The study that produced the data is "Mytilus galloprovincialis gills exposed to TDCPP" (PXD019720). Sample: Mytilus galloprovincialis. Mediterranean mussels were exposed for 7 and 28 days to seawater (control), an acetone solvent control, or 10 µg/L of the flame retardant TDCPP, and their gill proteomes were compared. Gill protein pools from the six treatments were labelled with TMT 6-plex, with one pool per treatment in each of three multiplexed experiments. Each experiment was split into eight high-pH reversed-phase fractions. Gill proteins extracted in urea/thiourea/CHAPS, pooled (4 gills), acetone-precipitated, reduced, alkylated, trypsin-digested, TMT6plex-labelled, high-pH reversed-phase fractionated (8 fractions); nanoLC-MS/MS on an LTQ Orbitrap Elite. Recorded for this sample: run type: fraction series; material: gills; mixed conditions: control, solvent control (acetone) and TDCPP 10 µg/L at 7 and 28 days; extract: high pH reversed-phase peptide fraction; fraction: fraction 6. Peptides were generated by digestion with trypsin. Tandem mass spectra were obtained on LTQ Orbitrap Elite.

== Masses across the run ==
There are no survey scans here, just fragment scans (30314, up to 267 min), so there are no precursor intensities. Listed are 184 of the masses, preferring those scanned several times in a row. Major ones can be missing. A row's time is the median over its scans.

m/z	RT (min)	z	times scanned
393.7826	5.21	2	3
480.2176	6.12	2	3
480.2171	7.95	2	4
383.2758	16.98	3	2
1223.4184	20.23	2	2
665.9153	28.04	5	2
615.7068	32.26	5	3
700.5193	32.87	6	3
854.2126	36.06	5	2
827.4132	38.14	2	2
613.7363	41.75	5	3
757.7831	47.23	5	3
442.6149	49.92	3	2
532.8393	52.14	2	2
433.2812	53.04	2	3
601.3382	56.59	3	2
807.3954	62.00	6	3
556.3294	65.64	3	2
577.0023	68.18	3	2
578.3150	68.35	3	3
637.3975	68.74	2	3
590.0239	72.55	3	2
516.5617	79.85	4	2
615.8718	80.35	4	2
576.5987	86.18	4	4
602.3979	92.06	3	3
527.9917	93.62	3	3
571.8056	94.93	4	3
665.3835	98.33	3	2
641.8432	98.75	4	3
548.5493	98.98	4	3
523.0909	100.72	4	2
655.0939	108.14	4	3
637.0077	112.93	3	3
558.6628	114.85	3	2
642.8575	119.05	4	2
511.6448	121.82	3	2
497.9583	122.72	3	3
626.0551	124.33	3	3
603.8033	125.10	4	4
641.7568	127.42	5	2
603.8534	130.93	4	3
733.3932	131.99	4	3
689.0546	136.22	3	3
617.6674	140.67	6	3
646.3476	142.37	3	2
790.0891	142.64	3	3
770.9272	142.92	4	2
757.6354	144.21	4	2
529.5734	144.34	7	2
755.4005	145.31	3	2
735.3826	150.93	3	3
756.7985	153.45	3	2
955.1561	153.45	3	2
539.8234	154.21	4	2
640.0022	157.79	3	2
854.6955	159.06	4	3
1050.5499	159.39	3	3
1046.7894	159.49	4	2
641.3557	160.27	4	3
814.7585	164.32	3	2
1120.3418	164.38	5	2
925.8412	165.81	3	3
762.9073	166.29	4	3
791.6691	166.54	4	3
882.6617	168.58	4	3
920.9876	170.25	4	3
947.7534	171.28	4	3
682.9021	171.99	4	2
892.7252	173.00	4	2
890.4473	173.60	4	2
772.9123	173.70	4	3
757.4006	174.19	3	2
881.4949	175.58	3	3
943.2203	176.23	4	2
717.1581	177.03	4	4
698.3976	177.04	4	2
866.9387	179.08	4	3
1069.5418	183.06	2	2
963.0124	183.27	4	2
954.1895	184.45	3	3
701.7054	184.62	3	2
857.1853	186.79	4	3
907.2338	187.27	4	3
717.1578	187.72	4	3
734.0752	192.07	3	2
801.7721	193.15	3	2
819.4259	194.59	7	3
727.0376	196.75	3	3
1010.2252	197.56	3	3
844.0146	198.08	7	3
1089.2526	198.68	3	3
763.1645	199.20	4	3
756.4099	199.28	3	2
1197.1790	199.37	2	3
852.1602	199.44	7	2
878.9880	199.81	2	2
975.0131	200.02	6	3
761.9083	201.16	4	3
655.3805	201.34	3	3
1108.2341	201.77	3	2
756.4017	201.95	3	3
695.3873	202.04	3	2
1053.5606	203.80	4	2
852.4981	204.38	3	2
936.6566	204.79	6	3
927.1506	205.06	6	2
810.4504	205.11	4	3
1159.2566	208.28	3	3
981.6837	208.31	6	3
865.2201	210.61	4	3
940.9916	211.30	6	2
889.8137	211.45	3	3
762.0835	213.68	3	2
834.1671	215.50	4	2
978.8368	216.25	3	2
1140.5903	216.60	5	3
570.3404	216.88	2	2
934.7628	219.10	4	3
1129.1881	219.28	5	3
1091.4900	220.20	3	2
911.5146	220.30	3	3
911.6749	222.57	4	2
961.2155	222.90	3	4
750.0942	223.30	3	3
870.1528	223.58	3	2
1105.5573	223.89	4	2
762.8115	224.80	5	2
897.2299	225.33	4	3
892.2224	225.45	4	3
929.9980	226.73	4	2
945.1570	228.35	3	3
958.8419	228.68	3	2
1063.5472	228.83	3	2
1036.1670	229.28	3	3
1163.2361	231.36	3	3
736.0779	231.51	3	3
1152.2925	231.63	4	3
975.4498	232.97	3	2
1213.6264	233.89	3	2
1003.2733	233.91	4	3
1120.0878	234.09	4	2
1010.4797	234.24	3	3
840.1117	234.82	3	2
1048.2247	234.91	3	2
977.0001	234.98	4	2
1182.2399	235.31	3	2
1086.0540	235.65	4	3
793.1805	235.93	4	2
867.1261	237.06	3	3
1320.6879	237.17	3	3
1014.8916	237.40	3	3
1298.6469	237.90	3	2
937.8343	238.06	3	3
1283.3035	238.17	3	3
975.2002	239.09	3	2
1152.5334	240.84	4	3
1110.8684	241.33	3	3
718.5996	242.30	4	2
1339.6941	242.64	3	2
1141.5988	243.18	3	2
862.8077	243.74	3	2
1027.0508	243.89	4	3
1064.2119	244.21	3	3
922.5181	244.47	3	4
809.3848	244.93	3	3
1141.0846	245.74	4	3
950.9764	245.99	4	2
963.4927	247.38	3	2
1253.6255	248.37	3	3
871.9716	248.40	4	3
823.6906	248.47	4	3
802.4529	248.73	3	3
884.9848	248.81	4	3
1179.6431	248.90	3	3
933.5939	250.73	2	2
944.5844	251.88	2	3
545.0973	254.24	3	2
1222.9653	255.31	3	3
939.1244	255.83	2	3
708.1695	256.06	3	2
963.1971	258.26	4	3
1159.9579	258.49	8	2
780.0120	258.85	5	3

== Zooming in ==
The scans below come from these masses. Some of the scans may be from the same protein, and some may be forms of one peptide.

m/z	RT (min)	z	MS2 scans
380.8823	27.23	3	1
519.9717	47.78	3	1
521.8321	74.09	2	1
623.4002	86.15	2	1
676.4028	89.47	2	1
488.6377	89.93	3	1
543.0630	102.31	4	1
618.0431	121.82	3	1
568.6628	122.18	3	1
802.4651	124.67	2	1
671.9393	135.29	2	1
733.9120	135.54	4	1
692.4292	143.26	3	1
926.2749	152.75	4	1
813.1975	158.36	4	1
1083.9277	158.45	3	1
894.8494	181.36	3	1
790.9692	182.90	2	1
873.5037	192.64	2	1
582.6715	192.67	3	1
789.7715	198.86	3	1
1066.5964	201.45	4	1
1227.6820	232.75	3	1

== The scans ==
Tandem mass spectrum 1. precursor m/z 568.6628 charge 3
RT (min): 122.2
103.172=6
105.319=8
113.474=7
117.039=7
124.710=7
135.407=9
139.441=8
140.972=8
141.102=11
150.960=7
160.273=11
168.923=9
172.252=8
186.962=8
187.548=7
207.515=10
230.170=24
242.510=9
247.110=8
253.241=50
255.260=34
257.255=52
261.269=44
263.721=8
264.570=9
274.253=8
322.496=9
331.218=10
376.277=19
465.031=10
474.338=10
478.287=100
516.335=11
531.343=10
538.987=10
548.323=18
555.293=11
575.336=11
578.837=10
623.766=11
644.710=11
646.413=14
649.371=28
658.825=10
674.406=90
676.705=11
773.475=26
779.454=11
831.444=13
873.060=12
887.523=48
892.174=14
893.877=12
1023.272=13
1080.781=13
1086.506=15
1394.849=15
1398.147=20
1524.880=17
Best candidate: (+229.16)-TFPVVNPATGDK(+229.16)
Reliability: 0.99
Fragment ions:
- intact tag, 230.170
- b1, 331.218
- y1, 376.277
- b2, 478.287
- y3, 548.323
- b3, 575.336
- a4, 646.413
- y4, 649.371
- b4, 674.406
- b5, 773.475
- b6, 887.523

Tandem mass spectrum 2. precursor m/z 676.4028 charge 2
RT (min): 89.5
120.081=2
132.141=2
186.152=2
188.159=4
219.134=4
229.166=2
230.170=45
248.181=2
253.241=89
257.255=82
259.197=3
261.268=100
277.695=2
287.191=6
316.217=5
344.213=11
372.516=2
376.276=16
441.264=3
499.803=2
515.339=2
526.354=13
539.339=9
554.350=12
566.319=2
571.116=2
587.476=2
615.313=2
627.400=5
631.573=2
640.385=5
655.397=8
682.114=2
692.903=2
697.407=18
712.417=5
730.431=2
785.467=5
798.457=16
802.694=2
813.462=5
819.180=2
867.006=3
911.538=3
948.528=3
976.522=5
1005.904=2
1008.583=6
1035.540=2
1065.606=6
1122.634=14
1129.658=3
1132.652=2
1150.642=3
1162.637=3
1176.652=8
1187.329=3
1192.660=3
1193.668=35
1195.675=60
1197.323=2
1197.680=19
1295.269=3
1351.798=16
Best candidate: (+229.16)-GGPLTGTYK(+229.16)
Reliability: 0.99
Fragment ions:
- intact tag, 230.170
- a1, 259.197
- b1, 287.191
- a2, 316.217
- b2, 344.213
- y1, 376.276
- b3, 441.264
- a4, 526.354
- y2, 539.339
- b4, 554.350
- a5, 627.400
- y3, 640.385
- b5, 655.397
- y4, 697.407
- b6, 712.417
- a7, 785.467
- y5, 798.457
- b7, 813.462
- y6, 911.538
- a8, 948.528
- b8, 976.522
- y7, 1008.583
- y8, 1065.606
- precursor, 1351.798

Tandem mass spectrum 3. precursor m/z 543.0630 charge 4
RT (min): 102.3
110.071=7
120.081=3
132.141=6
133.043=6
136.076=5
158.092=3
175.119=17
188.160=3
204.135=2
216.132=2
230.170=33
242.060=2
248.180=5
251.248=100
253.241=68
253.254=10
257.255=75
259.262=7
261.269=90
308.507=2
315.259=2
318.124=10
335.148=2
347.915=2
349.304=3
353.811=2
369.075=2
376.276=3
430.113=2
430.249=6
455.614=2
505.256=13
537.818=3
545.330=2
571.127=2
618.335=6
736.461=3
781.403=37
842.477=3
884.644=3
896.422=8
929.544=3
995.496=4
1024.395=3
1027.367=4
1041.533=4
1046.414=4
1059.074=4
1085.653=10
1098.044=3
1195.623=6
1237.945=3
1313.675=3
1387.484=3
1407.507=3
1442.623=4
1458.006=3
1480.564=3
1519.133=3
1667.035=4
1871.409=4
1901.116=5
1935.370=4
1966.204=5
Best candidate: (+229.16)-K(+229.16)DDK(+229.16)VDYLGLC(+57.02)R
Reliability: 0.99
Fragment ions:
- Imm-C(cam), 133.043
- Imm-Y, 136.076
- y1-17, 158.092
- y1, 175.119
- intact tag, 230.170
- y2-17, 318.124
- y2, 335.148
- y4, 505.256
- y5, 618.335
- y6, 781.403
- y7, 896.422
- y8, 995.496

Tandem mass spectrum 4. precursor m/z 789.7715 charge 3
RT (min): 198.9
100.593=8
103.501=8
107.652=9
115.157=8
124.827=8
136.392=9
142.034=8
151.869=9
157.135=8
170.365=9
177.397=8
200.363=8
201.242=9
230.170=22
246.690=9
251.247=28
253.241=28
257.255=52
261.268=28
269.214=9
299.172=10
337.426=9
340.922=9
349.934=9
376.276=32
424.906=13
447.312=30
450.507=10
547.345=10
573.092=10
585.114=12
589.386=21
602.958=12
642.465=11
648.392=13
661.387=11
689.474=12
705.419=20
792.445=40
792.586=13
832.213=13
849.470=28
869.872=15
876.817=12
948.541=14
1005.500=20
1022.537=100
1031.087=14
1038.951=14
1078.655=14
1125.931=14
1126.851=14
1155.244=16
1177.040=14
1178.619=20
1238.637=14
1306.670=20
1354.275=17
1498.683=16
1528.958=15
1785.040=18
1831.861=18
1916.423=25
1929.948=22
Best candidate: (+229.16)-VAFTGSTEVGQLVMEAAAK(+229.16)
Reliability: 0.99
Fragment ions:
- intact tag, 230.170
- int(GQL), 299.172
- y1, 376.276
- y2, 447.312
- b3, 547.345
- y4, 589.386
- b4, 648.392
- b5, 705.419
- b6, 792.445
- y6, 849.470
- y7, 948.541
- b8, 1022.537
- b10, 1178.619
- b11, 1306.670

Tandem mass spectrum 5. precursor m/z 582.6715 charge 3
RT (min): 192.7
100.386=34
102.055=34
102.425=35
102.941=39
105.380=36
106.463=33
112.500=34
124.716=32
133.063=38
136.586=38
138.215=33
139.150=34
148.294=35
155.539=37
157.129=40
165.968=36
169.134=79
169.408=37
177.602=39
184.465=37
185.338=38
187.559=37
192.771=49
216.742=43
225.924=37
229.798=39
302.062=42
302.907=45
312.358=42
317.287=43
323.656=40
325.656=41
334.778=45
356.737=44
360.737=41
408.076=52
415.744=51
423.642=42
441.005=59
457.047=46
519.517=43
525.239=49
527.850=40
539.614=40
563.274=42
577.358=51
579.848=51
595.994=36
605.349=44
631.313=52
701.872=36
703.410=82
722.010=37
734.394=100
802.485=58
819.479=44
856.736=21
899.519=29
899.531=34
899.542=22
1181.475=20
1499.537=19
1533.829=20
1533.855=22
Best candidate: (+229.16)-DLFEIPVTGLGVTR
Reliability: 0.90
Fragment ions:
- Imm-E, 102.055
- a3, 577.358
- b3, 605.349
- y7, 703.410
- b4, 734.394
- y8, 802.485
- y9, 899.531

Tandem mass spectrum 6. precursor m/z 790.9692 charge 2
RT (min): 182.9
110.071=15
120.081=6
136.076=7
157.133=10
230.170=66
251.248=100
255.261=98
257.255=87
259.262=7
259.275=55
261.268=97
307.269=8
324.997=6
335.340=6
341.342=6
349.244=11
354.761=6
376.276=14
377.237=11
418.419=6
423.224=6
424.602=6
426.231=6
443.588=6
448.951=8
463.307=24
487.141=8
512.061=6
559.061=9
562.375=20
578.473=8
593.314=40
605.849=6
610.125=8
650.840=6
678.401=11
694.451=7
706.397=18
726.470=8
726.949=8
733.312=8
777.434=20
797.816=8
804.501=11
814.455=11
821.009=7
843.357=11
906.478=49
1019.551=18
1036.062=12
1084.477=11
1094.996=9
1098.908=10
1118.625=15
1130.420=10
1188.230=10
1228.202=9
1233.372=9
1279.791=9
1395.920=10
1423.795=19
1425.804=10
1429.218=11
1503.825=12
Best candidate: (+229.16)-FTDLAELVSK(+229.16)
Reliability: 0.99
Fragment ions:
- Imm-F, 120.081
- intact tag, 230.170
- a1, 349.244
- y1, 376.276
- b1, 377.237
- y2, 463.307
- y3, 562.375
- b3, 593.314
- a4, 678.401
- b4, 706.397
- b5, 777.434
- y5, 804.501
- b6, 906.478
- b7, 1019.551
- b8, 1118.625

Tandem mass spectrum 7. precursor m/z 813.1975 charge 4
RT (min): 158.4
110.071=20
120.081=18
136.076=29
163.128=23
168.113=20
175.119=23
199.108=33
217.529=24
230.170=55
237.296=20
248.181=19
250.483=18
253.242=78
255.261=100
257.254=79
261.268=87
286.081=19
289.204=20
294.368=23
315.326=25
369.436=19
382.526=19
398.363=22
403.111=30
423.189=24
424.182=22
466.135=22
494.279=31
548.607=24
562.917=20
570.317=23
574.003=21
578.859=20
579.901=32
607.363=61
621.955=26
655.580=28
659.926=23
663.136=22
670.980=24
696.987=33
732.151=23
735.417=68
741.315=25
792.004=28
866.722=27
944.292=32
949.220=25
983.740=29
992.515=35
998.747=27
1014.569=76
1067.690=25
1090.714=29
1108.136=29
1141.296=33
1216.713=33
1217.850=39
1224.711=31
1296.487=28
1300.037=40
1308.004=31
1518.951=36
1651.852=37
Best candidate: (+229.16)-YTLQQEPTLDQFGQK(+229.16)PIPANIYAR
Reliability: 0.90
Fragment ions:
- Imm-F, 120.081
- Imm-Y, 136.076
- y1, 175.119
- intact tag, 230.170
- b2, 494.279
- b3, 607.363
- b4, 735.417
- b6, 992.515
- y9, 1014.569

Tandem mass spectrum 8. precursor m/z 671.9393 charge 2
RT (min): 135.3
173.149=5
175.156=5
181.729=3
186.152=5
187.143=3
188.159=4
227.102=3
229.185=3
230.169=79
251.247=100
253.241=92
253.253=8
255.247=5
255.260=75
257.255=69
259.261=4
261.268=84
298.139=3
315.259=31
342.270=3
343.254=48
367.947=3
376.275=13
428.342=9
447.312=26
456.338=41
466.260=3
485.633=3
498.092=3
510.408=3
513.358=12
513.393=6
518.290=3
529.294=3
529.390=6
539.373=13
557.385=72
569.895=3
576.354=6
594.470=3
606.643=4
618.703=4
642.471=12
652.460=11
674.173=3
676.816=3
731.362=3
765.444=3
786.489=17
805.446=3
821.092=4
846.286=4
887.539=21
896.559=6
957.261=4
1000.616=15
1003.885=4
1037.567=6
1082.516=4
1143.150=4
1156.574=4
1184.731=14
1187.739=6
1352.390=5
Best candidate: (+229.16)-LITIPEAK(+229.16)
Reliability: 0.99
Fragment ions:
- intact tag, 230.169
- int(PEA), 298.139
- a1, 315.259
- b1, 343.254
- y1, 376.275
- a2, 428.342
- y2, 447.312
- b2, 456.338
- a3, 529.390
- b3-18, 539.373
- b3, 557.385
- y3, 576.354
- b4-18, 652.460
- y5, 786.489
- y6, 887.539
- b6, 896.559
- y7, 1000.616

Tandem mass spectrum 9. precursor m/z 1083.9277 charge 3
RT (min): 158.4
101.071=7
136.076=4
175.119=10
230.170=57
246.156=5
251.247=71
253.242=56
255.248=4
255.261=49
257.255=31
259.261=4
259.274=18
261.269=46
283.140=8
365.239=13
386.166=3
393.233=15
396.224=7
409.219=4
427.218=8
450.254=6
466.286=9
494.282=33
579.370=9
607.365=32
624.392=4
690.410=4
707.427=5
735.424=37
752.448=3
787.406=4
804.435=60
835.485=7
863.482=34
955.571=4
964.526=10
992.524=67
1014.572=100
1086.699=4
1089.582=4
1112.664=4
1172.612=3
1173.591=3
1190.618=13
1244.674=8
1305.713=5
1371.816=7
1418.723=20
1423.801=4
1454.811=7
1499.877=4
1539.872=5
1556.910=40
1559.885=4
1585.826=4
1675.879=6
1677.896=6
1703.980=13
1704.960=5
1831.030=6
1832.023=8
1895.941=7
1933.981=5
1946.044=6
The same neutral mass as scan 7, in a different charge state and at about the same time. Recurring here: that scan's b2, b3, b4, b6, y1 and y9.
Best candidate: (+229.16)-YTLQQEPTLDQFGQK(+229.16)PIPANIYAR
Reliability: 0.99
Fragment ions:
- Imm-Q, 101.071
- Imm-Y, 136.076
- y1, 175.119
- intact tag, 230.170
- y2, 246.156
- int(PAN), 283.140
- a1, 365.239
- int(QQE), 386.166
- b1, 393.233
- int(IPAN), 396.224
- y3, 409.219
- int(PTLD), 427.218
- a2, 466.286
- b2, 494.282
- a3, 579.370
- b3, 607.365
- int(FGQK(+229.16)), 690.410
- a4, 707.427
- b4, 735.424
- y7-17, 787.406
- y7, 804.435
- a5, 835.485
- b5, 863.482
- a6, 964.526
- b6, 992.524
- y9, 1014.572
- b7, 1089.582
- b8-18, 1172.612
- b8-17, 1173.591
- b8, 1190.618
- b10, 1418.723
- y11, 1499.877
- y12-17, 1539.872
- y12, 1556.910
- y13, 1703.980
- y14, 1832.023

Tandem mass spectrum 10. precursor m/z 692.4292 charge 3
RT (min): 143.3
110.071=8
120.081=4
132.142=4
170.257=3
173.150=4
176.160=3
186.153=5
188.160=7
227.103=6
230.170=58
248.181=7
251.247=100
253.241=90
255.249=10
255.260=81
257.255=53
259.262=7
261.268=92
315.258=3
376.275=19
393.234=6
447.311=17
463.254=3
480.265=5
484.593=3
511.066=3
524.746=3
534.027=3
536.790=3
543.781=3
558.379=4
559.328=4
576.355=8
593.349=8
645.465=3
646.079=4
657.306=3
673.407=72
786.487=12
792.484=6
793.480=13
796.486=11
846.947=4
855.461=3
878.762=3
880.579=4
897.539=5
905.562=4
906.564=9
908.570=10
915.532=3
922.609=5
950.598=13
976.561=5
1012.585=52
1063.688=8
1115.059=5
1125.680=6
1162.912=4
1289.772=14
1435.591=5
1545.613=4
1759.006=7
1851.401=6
Best candidate: (+229.16)-YSIK(+229.16)LPELPEAK(+229.16)
Reliability: 0.99
Fragment ions:
- intact tag, 230.170
- y1, 376.275
- b1, 393.234
- y2, 447.311
- b2, 480.265
- int(SIK(+229.16)), 558.379
- y3-17, 559.328
- y3, 576.355
- b3, 593.349
- y4, 673.407
- y5, 786.487
- y6, 915.532
- a4, 922.609
- b4, 950.598
- y7, 1012.585
- b5, 1063.688
- y8, 1125.680
- b7, 1289.772

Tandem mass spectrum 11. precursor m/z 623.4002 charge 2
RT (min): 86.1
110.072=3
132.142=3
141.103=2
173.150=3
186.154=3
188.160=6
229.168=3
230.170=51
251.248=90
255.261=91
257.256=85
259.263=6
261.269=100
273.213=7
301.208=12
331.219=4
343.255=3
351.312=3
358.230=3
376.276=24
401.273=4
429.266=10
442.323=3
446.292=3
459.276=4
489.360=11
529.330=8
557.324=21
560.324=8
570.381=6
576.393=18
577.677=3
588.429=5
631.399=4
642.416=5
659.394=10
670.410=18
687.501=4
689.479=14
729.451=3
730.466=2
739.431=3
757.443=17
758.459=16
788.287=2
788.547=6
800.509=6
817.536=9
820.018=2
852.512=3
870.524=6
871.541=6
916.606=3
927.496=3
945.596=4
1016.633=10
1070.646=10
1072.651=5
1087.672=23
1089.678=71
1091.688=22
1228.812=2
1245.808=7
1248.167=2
Best candidate: (+229.16)-AQQLSIK(+229.16)
Reliability: 0.99
Fragment ions:
- intact tag, 230.170
- a1, 273.213
- b1, 301.208
- y1, 376.276
- a2, 401.273
- b2, 429.266
- y2, 489.360
- a3, 529.330
- b3, 557.324
- y3, 576.393
- a4, 642.416
- b4, 670.410
- y4, 689.479
- a5, 729.451
- b5-18, 739.431
- b5, 757.443
- y5-17, 800.509
- y5, 817.536
- b6-18, 852.512
- b6, 870.524
- y6, 945.596

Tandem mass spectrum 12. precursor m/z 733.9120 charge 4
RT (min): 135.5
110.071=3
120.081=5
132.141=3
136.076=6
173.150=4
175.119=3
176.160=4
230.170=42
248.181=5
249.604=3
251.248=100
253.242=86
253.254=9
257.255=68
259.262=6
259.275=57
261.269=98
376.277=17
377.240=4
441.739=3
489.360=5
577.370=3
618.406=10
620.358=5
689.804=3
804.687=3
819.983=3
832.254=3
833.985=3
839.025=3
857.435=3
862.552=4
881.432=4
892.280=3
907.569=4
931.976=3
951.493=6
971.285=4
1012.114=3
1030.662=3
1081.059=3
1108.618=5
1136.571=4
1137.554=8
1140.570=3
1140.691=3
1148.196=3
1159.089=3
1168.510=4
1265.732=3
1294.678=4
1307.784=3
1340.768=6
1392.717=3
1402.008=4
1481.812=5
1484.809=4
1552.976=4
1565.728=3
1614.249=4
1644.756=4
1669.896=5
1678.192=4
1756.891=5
Best candidate: (+229.16)-FK(+229.16)QMDADGSGFLSK(+229.16)DEIK(+229.16)
Reliability: 0.90
Fragment ions:
- Imm-F, 120.081
- intact tag, 230.170
- y1, 376.277
- b1, 377.240
- y2, 489.360
- y3, 618.406
- y11^2, 819.983
- b3, 862.552
- b5, 1108.618
- b7, 1294.678

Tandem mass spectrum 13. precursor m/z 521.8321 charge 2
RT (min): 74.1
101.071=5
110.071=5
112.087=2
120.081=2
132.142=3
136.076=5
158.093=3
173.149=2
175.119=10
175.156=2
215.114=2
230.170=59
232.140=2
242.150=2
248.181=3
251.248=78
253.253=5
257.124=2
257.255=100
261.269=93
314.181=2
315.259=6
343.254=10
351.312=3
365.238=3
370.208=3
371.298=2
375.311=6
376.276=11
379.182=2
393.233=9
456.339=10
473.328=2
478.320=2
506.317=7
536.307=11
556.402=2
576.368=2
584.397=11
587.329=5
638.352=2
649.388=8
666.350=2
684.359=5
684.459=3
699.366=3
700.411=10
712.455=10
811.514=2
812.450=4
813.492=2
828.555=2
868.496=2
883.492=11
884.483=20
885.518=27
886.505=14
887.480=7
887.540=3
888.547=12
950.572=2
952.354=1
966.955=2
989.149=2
Best candidate: (+229.16)-IIQQVGR
Reliability: 0.90
Fragment ions:
- Imm-Q, 101.071
- Imm-R-17, 112.087
- y1-17, 158.093
- y1, 175.119
- y2-17, 215.114
- intact tag, 230.170
- y2, 232.140
- y3-17, 314.181
- a1, 315.259
- b1, 343.254
- b2, 456.339
- a3, 556.402
- b3, 584.397
- y5, 587.329
- a4, 684.459
- y6, 700.411
- b4, 712.455

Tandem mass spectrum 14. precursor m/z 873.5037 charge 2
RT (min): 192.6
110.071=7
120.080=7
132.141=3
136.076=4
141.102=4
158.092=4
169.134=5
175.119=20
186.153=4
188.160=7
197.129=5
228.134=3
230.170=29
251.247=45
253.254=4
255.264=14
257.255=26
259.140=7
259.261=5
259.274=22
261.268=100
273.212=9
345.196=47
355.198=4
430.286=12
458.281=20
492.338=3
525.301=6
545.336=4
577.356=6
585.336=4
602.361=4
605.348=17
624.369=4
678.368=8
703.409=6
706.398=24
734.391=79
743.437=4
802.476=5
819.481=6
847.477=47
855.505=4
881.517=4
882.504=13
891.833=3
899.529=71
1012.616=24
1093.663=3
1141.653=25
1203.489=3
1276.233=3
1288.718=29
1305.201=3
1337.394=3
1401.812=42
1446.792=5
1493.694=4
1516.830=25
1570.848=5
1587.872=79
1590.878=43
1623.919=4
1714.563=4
Same neutral mass as scan 5, in a different charge state and at about the same time. Recurring here: scan 5's b3, b4, y7, y8 and y9.
Best candidate: (+229.16)-DLFEIPVTGLGVTR
Reliability: 0.99
Fragment ions:
- Imm-F, 120.080
- y1-17, 158.092
- int(PV-28), 169.134
- y1, 175.119
- int(PV), 197.129
- int(GLG), 228.134
- intact tag, 230.170
- y2-17, 259.140
- b1, 345.196
- int(PVTG), 355.198
- a2, 430.286
- b2, 458.281
- int(PVTGLG), 525.301
- y5, 545.336
- a3, 577.356
- y6-17, 585.336
- y6, 602.361
- b3, 605.348
- y7, 703.409
- a4, 706.398
- b4, 734.391
- y8, 802.476
- a5, 819.481
- b5, 847.477
- y9-18, 881.517
- y9-17, 882.504
- y9, 899.529
- y10, 1012.616
- y11, 1141.653
- y12, 1288.718
- y13, 1401.812

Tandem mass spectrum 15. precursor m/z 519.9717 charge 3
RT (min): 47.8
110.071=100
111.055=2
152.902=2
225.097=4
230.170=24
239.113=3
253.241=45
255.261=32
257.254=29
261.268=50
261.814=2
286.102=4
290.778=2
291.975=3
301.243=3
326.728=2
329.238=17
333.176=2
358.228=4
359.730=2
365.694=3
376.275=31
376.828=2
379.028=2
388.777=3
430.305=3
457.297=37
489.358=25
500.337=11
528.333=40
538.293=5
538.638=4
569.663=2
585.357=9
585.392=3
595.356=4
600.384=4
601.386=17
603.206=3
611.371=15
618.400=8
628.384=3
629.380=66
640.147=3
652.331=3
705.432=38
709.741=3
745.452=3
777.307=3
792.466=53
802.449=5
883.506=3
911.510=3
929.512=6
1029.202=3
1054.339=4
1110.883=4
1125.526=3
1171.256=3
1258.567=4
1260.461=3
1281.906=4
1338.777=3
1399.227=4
Best candidate: (+229.16)-VQATHSSEIK(+229.16)
Reliability: 0.99
Fragment ions:
- Imm-H, 110.071
- int(HS), 225.097
- intact tag, 230.170
- int(TH), 239.113
- a1, 301.243
- b1, 329.238
- y1, 376.275
- b2, 457.297
- y2, 489.358
- a3, 500.337
- b3, 528.333
- y3-18, 600.384
- a4, 601.386
- b4-18, 611.371
- y3, 618.400
- b4, 629.380
- y4, 705.432
- y5, 792.466
- y6-18, 911.510

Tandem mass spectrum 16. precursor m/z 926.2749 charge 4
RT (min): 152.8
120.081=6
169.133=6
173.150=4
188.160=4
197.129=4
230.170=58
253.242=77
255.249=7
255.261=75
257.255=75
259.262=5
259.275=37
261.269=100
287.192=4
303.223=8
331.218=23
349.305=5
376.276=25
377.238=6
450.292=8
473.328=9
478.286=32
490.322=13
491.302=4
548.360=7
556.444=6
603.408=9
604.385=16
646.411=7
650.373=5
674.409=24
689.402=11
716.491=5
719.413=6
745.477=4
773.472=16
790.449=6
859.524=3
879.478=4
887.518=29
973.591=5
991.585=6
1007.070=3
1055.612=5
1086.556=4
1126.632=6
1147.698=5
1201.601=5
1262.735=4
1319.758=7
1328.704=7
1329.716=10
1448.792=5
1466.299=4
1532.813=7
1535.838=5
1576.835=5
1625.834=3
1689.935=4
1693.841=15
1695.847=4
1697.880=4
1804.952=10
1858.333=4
Compared with scan 1, this peptide measures about 1998.10 Da heavier. The peaks in common include that scan's b1, b2, b4, b5, b6 and y1.
Best candidate: (+229.16)-TFPVVNPATGDK(+229.16)IVDIQEGDK(+229.16)ADIDK(+229.16)
Reliability: 0.99
Fragment ions:
- Imm-F, 120.081
- intact tag, 230.170
- a1, 303.223
- b1, 331.218
- y1, 376.276
- a2, 450.292
- b2, 478.286
- y2, 491.302
- y3, 604.385
- a4, 646.411
- b4, 674.409
- y4, 719.413
- a5, 745.477
- b5, 773.472
- y5, 790.449
- a6, 859.524
- b6, 887.518
- b15^2, 1007.070
- b8, 1055.612
- y6, 1147.698
- y7, 1262.735
- y8, 1319.758
- b11, 1328.704
- b11 M+1, 1329.716
- y9, 1448.792
- y10, 1576.835
- y11, 1689.935
- y12, 1804.952

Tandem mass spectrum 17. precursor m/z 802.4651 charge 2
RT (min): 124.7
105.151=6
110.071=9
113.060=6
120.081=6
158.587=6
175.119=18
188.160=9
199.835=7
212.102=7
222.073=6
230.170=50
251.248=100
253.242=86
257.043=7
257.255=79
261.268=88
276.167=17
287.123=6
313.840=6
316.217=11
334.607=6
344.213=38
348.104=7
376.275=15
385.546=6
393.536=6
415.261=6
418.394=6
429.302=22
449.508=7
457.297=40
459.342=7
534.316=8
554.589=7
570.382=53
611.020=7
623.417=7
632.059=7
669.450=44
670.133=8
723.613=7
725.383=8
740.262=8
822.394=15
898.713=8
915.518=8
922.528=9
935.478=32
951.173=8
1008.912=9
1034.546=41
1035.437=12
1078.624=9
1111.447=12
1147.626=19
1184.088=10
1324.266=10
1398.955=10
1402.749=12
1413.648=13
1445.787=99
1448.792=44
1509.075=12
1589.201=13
Best candidate: (+229.16)-NLLVIGTTGTETR
Reliability: 0.99
Fragment ions:
- y1, 175.119
- intact tag, 230.170
- y2, 276.167
- a1, 316.217
- b1, 344.213
- a2, 429.302
- b2, 457.297
- b3, 570.382
- b4, 669.450
- y8, 822.394
- y9, 935.478
- y10, 1034.546
- y11, 1147.626

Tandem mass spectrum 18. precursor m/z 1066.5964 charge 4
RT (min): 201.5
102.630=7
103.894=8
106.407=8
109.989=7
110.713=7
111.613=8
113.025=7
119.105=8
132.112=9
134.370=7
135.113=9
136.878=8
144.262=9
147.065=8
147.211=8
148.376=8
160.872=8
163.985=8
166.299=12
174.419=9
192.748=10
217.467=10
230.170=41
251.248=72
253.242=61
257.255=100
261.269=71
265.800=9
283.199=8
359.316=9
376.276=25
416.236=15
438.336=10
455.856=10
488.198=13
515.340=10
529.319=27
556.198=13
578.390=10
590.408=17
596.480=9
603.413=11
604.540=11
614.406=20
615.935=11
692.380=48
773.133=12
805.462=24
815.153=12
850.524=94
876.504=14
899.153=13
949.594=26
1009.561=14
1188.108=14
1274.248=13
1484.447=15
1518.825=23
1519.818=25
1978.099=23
Best candidate: (+229.16)-DALYIASLETLDNGK(+229.16)PFK(+229.16)DSYGIDVPYTIK(+229.16)
Reliability: 0.90
Fragment ions:
- intact tag, 230.170
- y1, 376.276
- b2, 416.236
- b3, 529.319
- y3, 590.408
- b4, 692.380
- b5, 805.462
- y5, 850.524
- b6, 876.504
- y6, 949.594

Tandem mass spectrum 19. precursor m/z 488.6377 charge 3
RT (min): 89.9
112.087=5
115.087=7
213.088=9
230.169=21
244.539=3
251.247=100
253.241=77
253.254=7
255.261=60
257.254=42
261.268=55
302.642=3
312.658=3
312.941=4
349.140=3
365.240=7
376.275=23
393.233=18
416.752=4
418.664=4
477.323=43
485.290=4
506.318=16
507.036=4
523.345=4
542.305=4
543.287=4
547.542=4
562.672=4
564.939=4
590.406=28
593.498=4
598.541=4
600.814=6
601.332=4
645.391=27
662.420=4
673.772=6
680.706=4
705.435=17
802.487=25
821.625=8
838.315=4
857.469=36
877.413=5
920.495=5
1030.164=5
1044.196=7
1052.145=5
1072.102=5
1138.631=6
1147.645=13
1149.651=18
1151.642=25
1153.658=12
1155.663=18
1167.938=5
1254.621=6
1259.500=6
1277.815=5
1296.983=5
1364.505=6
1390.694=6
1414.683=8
Best candidate: (+229.16)-YLRPDITK(+229.16)
Reliability: 0.99
Fragment ions:
- Imm-R-17, 112.087
- intact tag, 230.169
- a1, 365.240
- y1, 376.275
- b1, 393.233
- y2, 477.323
- b6-18^2, 485.290
- b2, 506.318
- y3, 590.406
- b3-17, 645.391
- b3, 662.420
- y4, 705.435
- y5, 802.487
- b5-17, 857.469

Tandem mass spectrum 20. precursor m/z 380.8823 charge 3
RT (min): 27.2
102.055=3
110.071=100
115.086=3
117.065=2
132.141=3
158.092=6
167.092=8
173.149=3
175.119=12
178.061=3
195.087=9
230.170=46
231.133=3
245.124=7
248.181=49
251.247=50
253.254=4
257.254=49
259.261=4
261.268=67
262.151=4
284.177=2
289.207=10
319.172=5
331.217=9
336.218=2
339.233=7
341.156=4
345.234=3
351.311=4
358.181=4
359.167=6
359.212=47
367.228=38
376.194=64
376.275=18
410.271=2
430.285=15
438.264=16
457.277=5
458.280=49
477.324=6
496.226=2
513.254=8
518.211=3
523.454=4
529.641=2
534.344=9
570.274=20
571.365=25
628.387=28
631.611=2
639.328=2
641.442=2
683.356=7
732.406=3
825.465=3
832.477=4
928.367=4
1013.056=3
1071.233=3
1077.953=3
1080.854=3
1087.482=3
Best candidate: (+229.16)-EVLGHGGSR
Reliability: 0.99
Fragment ions:
- Imm-E, 102.055
- Imm-H, 110.071
- y1-17, 158.092
- int(GH-28), 167.092
- y1, 175.119
- int(GH), 195.087
- intact tag, 230.170
- y2-17, 245.124
- y2, 262.151
- y3, 319.172
- a1, 331.217
- y4-18, 358.181
- y4-17, 359.167
- b1, 359.212
- y4, 376.194
- a2, 430.285
- b2, 458.280
- y5-17, 496.226
- y5, 513.254
- y6, 570.274
- b3, 571.365
- b4, 628.387
- y7, 683.356

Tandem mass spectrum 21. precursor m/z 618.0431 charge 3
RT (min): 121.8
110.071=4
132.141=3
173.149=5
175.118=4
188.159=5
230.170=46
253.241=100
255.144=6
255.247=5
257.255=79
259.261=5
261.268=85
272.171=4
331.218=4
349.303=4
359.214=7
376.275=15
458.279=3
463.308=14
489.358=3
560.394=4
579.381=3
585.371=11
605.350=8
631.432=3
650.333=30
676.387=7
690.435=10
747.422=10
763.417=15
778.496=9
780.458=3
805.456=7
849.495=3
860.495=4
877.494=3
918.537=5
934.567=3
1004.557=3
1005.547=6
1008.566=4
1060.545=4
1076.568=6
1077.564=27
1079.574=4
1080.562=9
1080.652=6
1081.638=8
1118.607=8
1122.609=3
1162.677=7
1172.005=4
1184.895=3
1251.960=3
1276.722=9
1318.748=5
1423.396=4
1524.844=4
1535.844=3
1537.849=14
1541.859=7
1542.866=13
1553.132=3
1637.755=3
Best candidate: (+229.16)-FK(+229.16)AELDNLSK(+229.16)
Reliability: 0.90
Fragment ions:
- intact tag, 230.170
- y1, 376.275
- y2, 463.308
- y4, 690.435
- y5, 805.456
- y6, 918.537
- b4, 934.567
- y8, 1118.607
- b6, 1162.677
- b7, 1276.722
Likely co-fragmented peptide: (+229.16)-EVFAAIK(+229.16) (2+), giving b2 458.279, y2 489.358, y3 560.394, y4 631.432, b5 747.422, y5 778.496

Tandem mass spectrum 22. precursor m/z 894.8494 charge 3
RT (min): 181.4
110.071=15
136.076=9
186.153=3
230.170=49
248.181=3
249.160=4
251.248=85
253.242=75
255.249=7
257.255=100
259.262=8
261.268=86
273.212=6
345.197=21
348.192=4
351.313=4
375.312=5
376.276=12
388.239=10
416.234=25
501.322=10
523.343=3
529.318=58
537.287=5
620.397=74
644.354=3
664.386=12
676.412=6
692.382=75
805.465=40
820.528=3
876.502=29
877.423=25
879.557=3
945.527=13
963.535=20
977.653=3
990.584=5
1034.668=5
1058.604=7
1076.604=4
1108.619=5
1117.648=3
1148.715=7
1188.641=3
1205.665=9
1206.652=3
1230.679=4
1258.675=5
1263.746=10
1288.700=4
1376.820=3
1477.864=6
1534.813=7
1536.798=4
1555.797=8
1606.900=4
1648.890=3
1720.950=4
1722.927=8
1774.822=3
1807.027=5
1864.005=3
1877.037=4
Compared with scan 18, the neutral mass is about 1580.83 Da lighter. Shared peaks include scan 18's b2, b3, b4, b5, b6 and y1.
Best candidate: (+229.16)-DALYIASLETLDNGK(+229.16)PFK(+229.16)
Reliability: 0.99
Fragment ions:
- Imm-Y, 136.076
- intact tag, 230.170
- b1, 345.197
- int(ALY), 348.192
- y1, 376.276
- a2, 388.239
- b2, 416.234
- a3, 501.322
- y2, 523.343
- b3, 529.318
- y3, 620.397
- int(DNGK(+229.16)), 644.354
- a4, 664.386
- b4, 692.382
- b5, 805.465
- b6, 876.502
- b7-18, 945.527
- b7, 963.535
- y4, 977.653
- y5, 1034.668
- b8-18, 1058.604
- y6, 1148.715
- b9, 1205.665
- y7, 1263.746
- b10-18, 1288.700
- y8, 1376.820
- y9, 1477.864
- b12, 1534.813
- y12, 1807.027

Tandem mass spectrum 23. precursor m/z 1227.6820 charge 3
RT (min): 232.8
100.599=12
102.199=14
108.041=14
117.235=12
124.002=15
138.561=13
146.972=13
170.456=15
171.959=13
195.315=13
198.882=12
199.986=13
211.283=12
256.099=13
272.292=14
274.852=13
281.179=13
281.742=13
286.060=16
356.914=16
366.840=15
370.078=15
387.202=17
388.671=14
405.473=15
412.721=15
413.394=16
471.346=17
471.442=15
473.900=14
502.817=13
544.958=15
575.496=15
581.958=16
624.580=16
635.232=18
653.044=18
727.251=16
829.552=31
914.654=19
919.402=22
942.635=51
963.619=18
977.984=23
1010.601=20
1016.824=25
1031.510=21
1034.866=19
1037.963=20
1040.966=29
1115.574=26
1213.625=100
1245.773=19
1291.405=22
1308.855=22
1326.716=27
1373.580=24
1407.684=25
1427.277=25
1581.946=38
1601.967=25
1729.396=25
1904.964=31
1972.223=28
Best candidate: (+229.16)-K(+229.16)IEIPSGGLLDAPEDLTFLPGFNLEGIPNR
Reliability: 0.60
Fragment ions:
- b3, 829.552
- b4, 942.635
- y11, 1213.625
- y12, 1326.716
- b11, 1581.946

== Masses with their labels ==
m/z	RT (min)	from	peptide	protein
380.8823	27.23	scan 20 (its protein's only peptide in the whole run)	(+229.16)-EVLGHGGSR	Uncharacterized protein (A0A8B6CAV2) (rests on one peptide)
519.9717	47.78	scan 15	(+229.16)-VQATHSSEIK(+229.16)	Carbonic anhydrase (A0A8B6EJ38)
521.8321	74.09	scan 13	(+229.16)-IIQQVGR	TIR domain-containing protein (A0A8B6FZ68)
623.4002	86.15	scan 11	(+229.16)-AQQLSIK(+229.16)	60S ribosomal protein L32 (A0A8B6HBC0)
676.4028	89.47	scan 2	(+229.16)-GGPLTGTYK(+229.16)	Carbonic anhydrase (A0A8B6EJ38)
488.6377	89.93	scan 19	(+229.16)-YLRPDITK(+229.16)	TEPP protein (A0A8B6EWV8)
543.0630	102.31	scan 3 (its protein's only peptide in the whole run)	(+229.16)-K(+229.16)DDK(+229.16)VDYLGLC(+57.02)R	Heat shock 70 kDa protein 12B (A0A8B6GHH8) (rests on one peptide)
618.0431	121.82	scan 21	(+229.16)-FK(+229.16)AELDNLSK(+229.16)	Alpha-aminoadipic semialdehyde synthase (A0A8B6BGG4)
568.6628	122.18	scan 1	(+229.16)-TFPVVNPATGDK(+229.16)	Omega-crystallin (A0A8B6GKQ4)
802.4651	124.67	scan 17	(+229.16)-NLLVIGTTGTETR	DNA damage-inducible protein 1 (A0A8B6DRG1)
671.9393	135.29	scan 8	(+229.16)-LITIPEAK(+229.16)	Alpha-aminoadipic semialdehyde synthase (A0A8B6BGG4)
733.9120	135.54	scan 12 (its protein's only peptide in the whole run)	(+229.16)-FK(+229.16)QMDADGSGFLSK(+229.16)DEIK(+229.16)	Sulfhydryl light chain (A0A8B6CFE5) (rests on one peptide)
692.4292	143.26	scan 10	(+229.16)-YSIK(+229.16)LPELPEAK(+229.16)	TEPP protein (A0A8B6EWV8)
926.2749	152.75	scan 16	(+229.16)-TFPVVNPATGDK(+229.16)IVDIQEGDK(+229.16)ADIDK(+229.16)	Omega-crystallin (A0A8B6GKQ4)
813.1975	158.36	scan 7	(+229.16)-YTLQQEPTLDQFGQK(+229.16)PIPANIYAR	TEPP protein (A0A8B6EWV8)
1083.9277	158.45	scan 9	(+229.16)-YTLQQEPTLDQFGQK(+229.16)PIPANIYAR	TEPP protein (A0A8B6EWV8)
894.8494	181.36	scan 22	(+229.16)-DALYIASLETLDNGK(+229.16)PFK(+229.16)	Omega-crystallin (A0A8B6GKQ4)
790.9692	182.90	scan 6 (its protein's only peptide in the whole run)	(+229.16)-FTDLAELVSK(+229.16)	Uncharacterized protein (A0A8B6HA50) (rests on one peptide)
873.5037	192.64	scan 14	(+229.16)-DLFEIPVTGLGVTR	Uncharacterized protein (A0A8B6BHE2)
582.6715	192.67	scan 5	(+229.16)-DLFEIPVTGLGVTR	Uncharacterized protein (A0A8B6BHE2)
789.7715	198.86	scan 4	(+229.16)-VAFTGSTEVGQLVMEAAAK(+229.16)	Omega-crystallin (A0A8B6GKQ4)
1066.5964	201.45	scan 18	(+229.16)-DALYIASLETLDNGK(+229.16)PFK(+229.16)DSYGIDVPYTIK(+229.16)	Omega-crystallin (A0A8B6GKQ4)
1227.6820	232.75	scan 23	(+229.16)-K(+229.16)IEIPSGGLLDAPEDLTFLPGFNLEGIPNR (uncertain)	Alpha-aminoadipic semialdehyde synthase (A0A8B6BGG4), if the peptide is right

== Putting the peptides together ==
- Scans 1, 4, 16, 18 and 22: 5 peptides of Omega-crystallin (MGAL_10B023521, A0A8B6GKQ4). These scans cover residues 31-56, 93-122 and 236-254 of its 540 residues.
- Scans 2 and 15: 2 peptides of Carbonic anhydrase (MGAL_10B056344, A0A8B6EJ38). These scans cover residues 68-86 of its 255 residues.
- Scans 7, 9, 10 and 19: 3 peptides of TEPP protein (MGAL_10B057165, A0A8B6EWV8). These scans cover residues 132-143, 154-161 and 165-188 of its 206 residues.
- Scans 8 and 21: 2 peptides of Alpha-aminoadipic semialdehyde synthase (MGAL_10B066586, A0A8B6BGG4). These scans cover residues 327-334 and 524-533 of its 943 residues. Scan 23 may belong here too.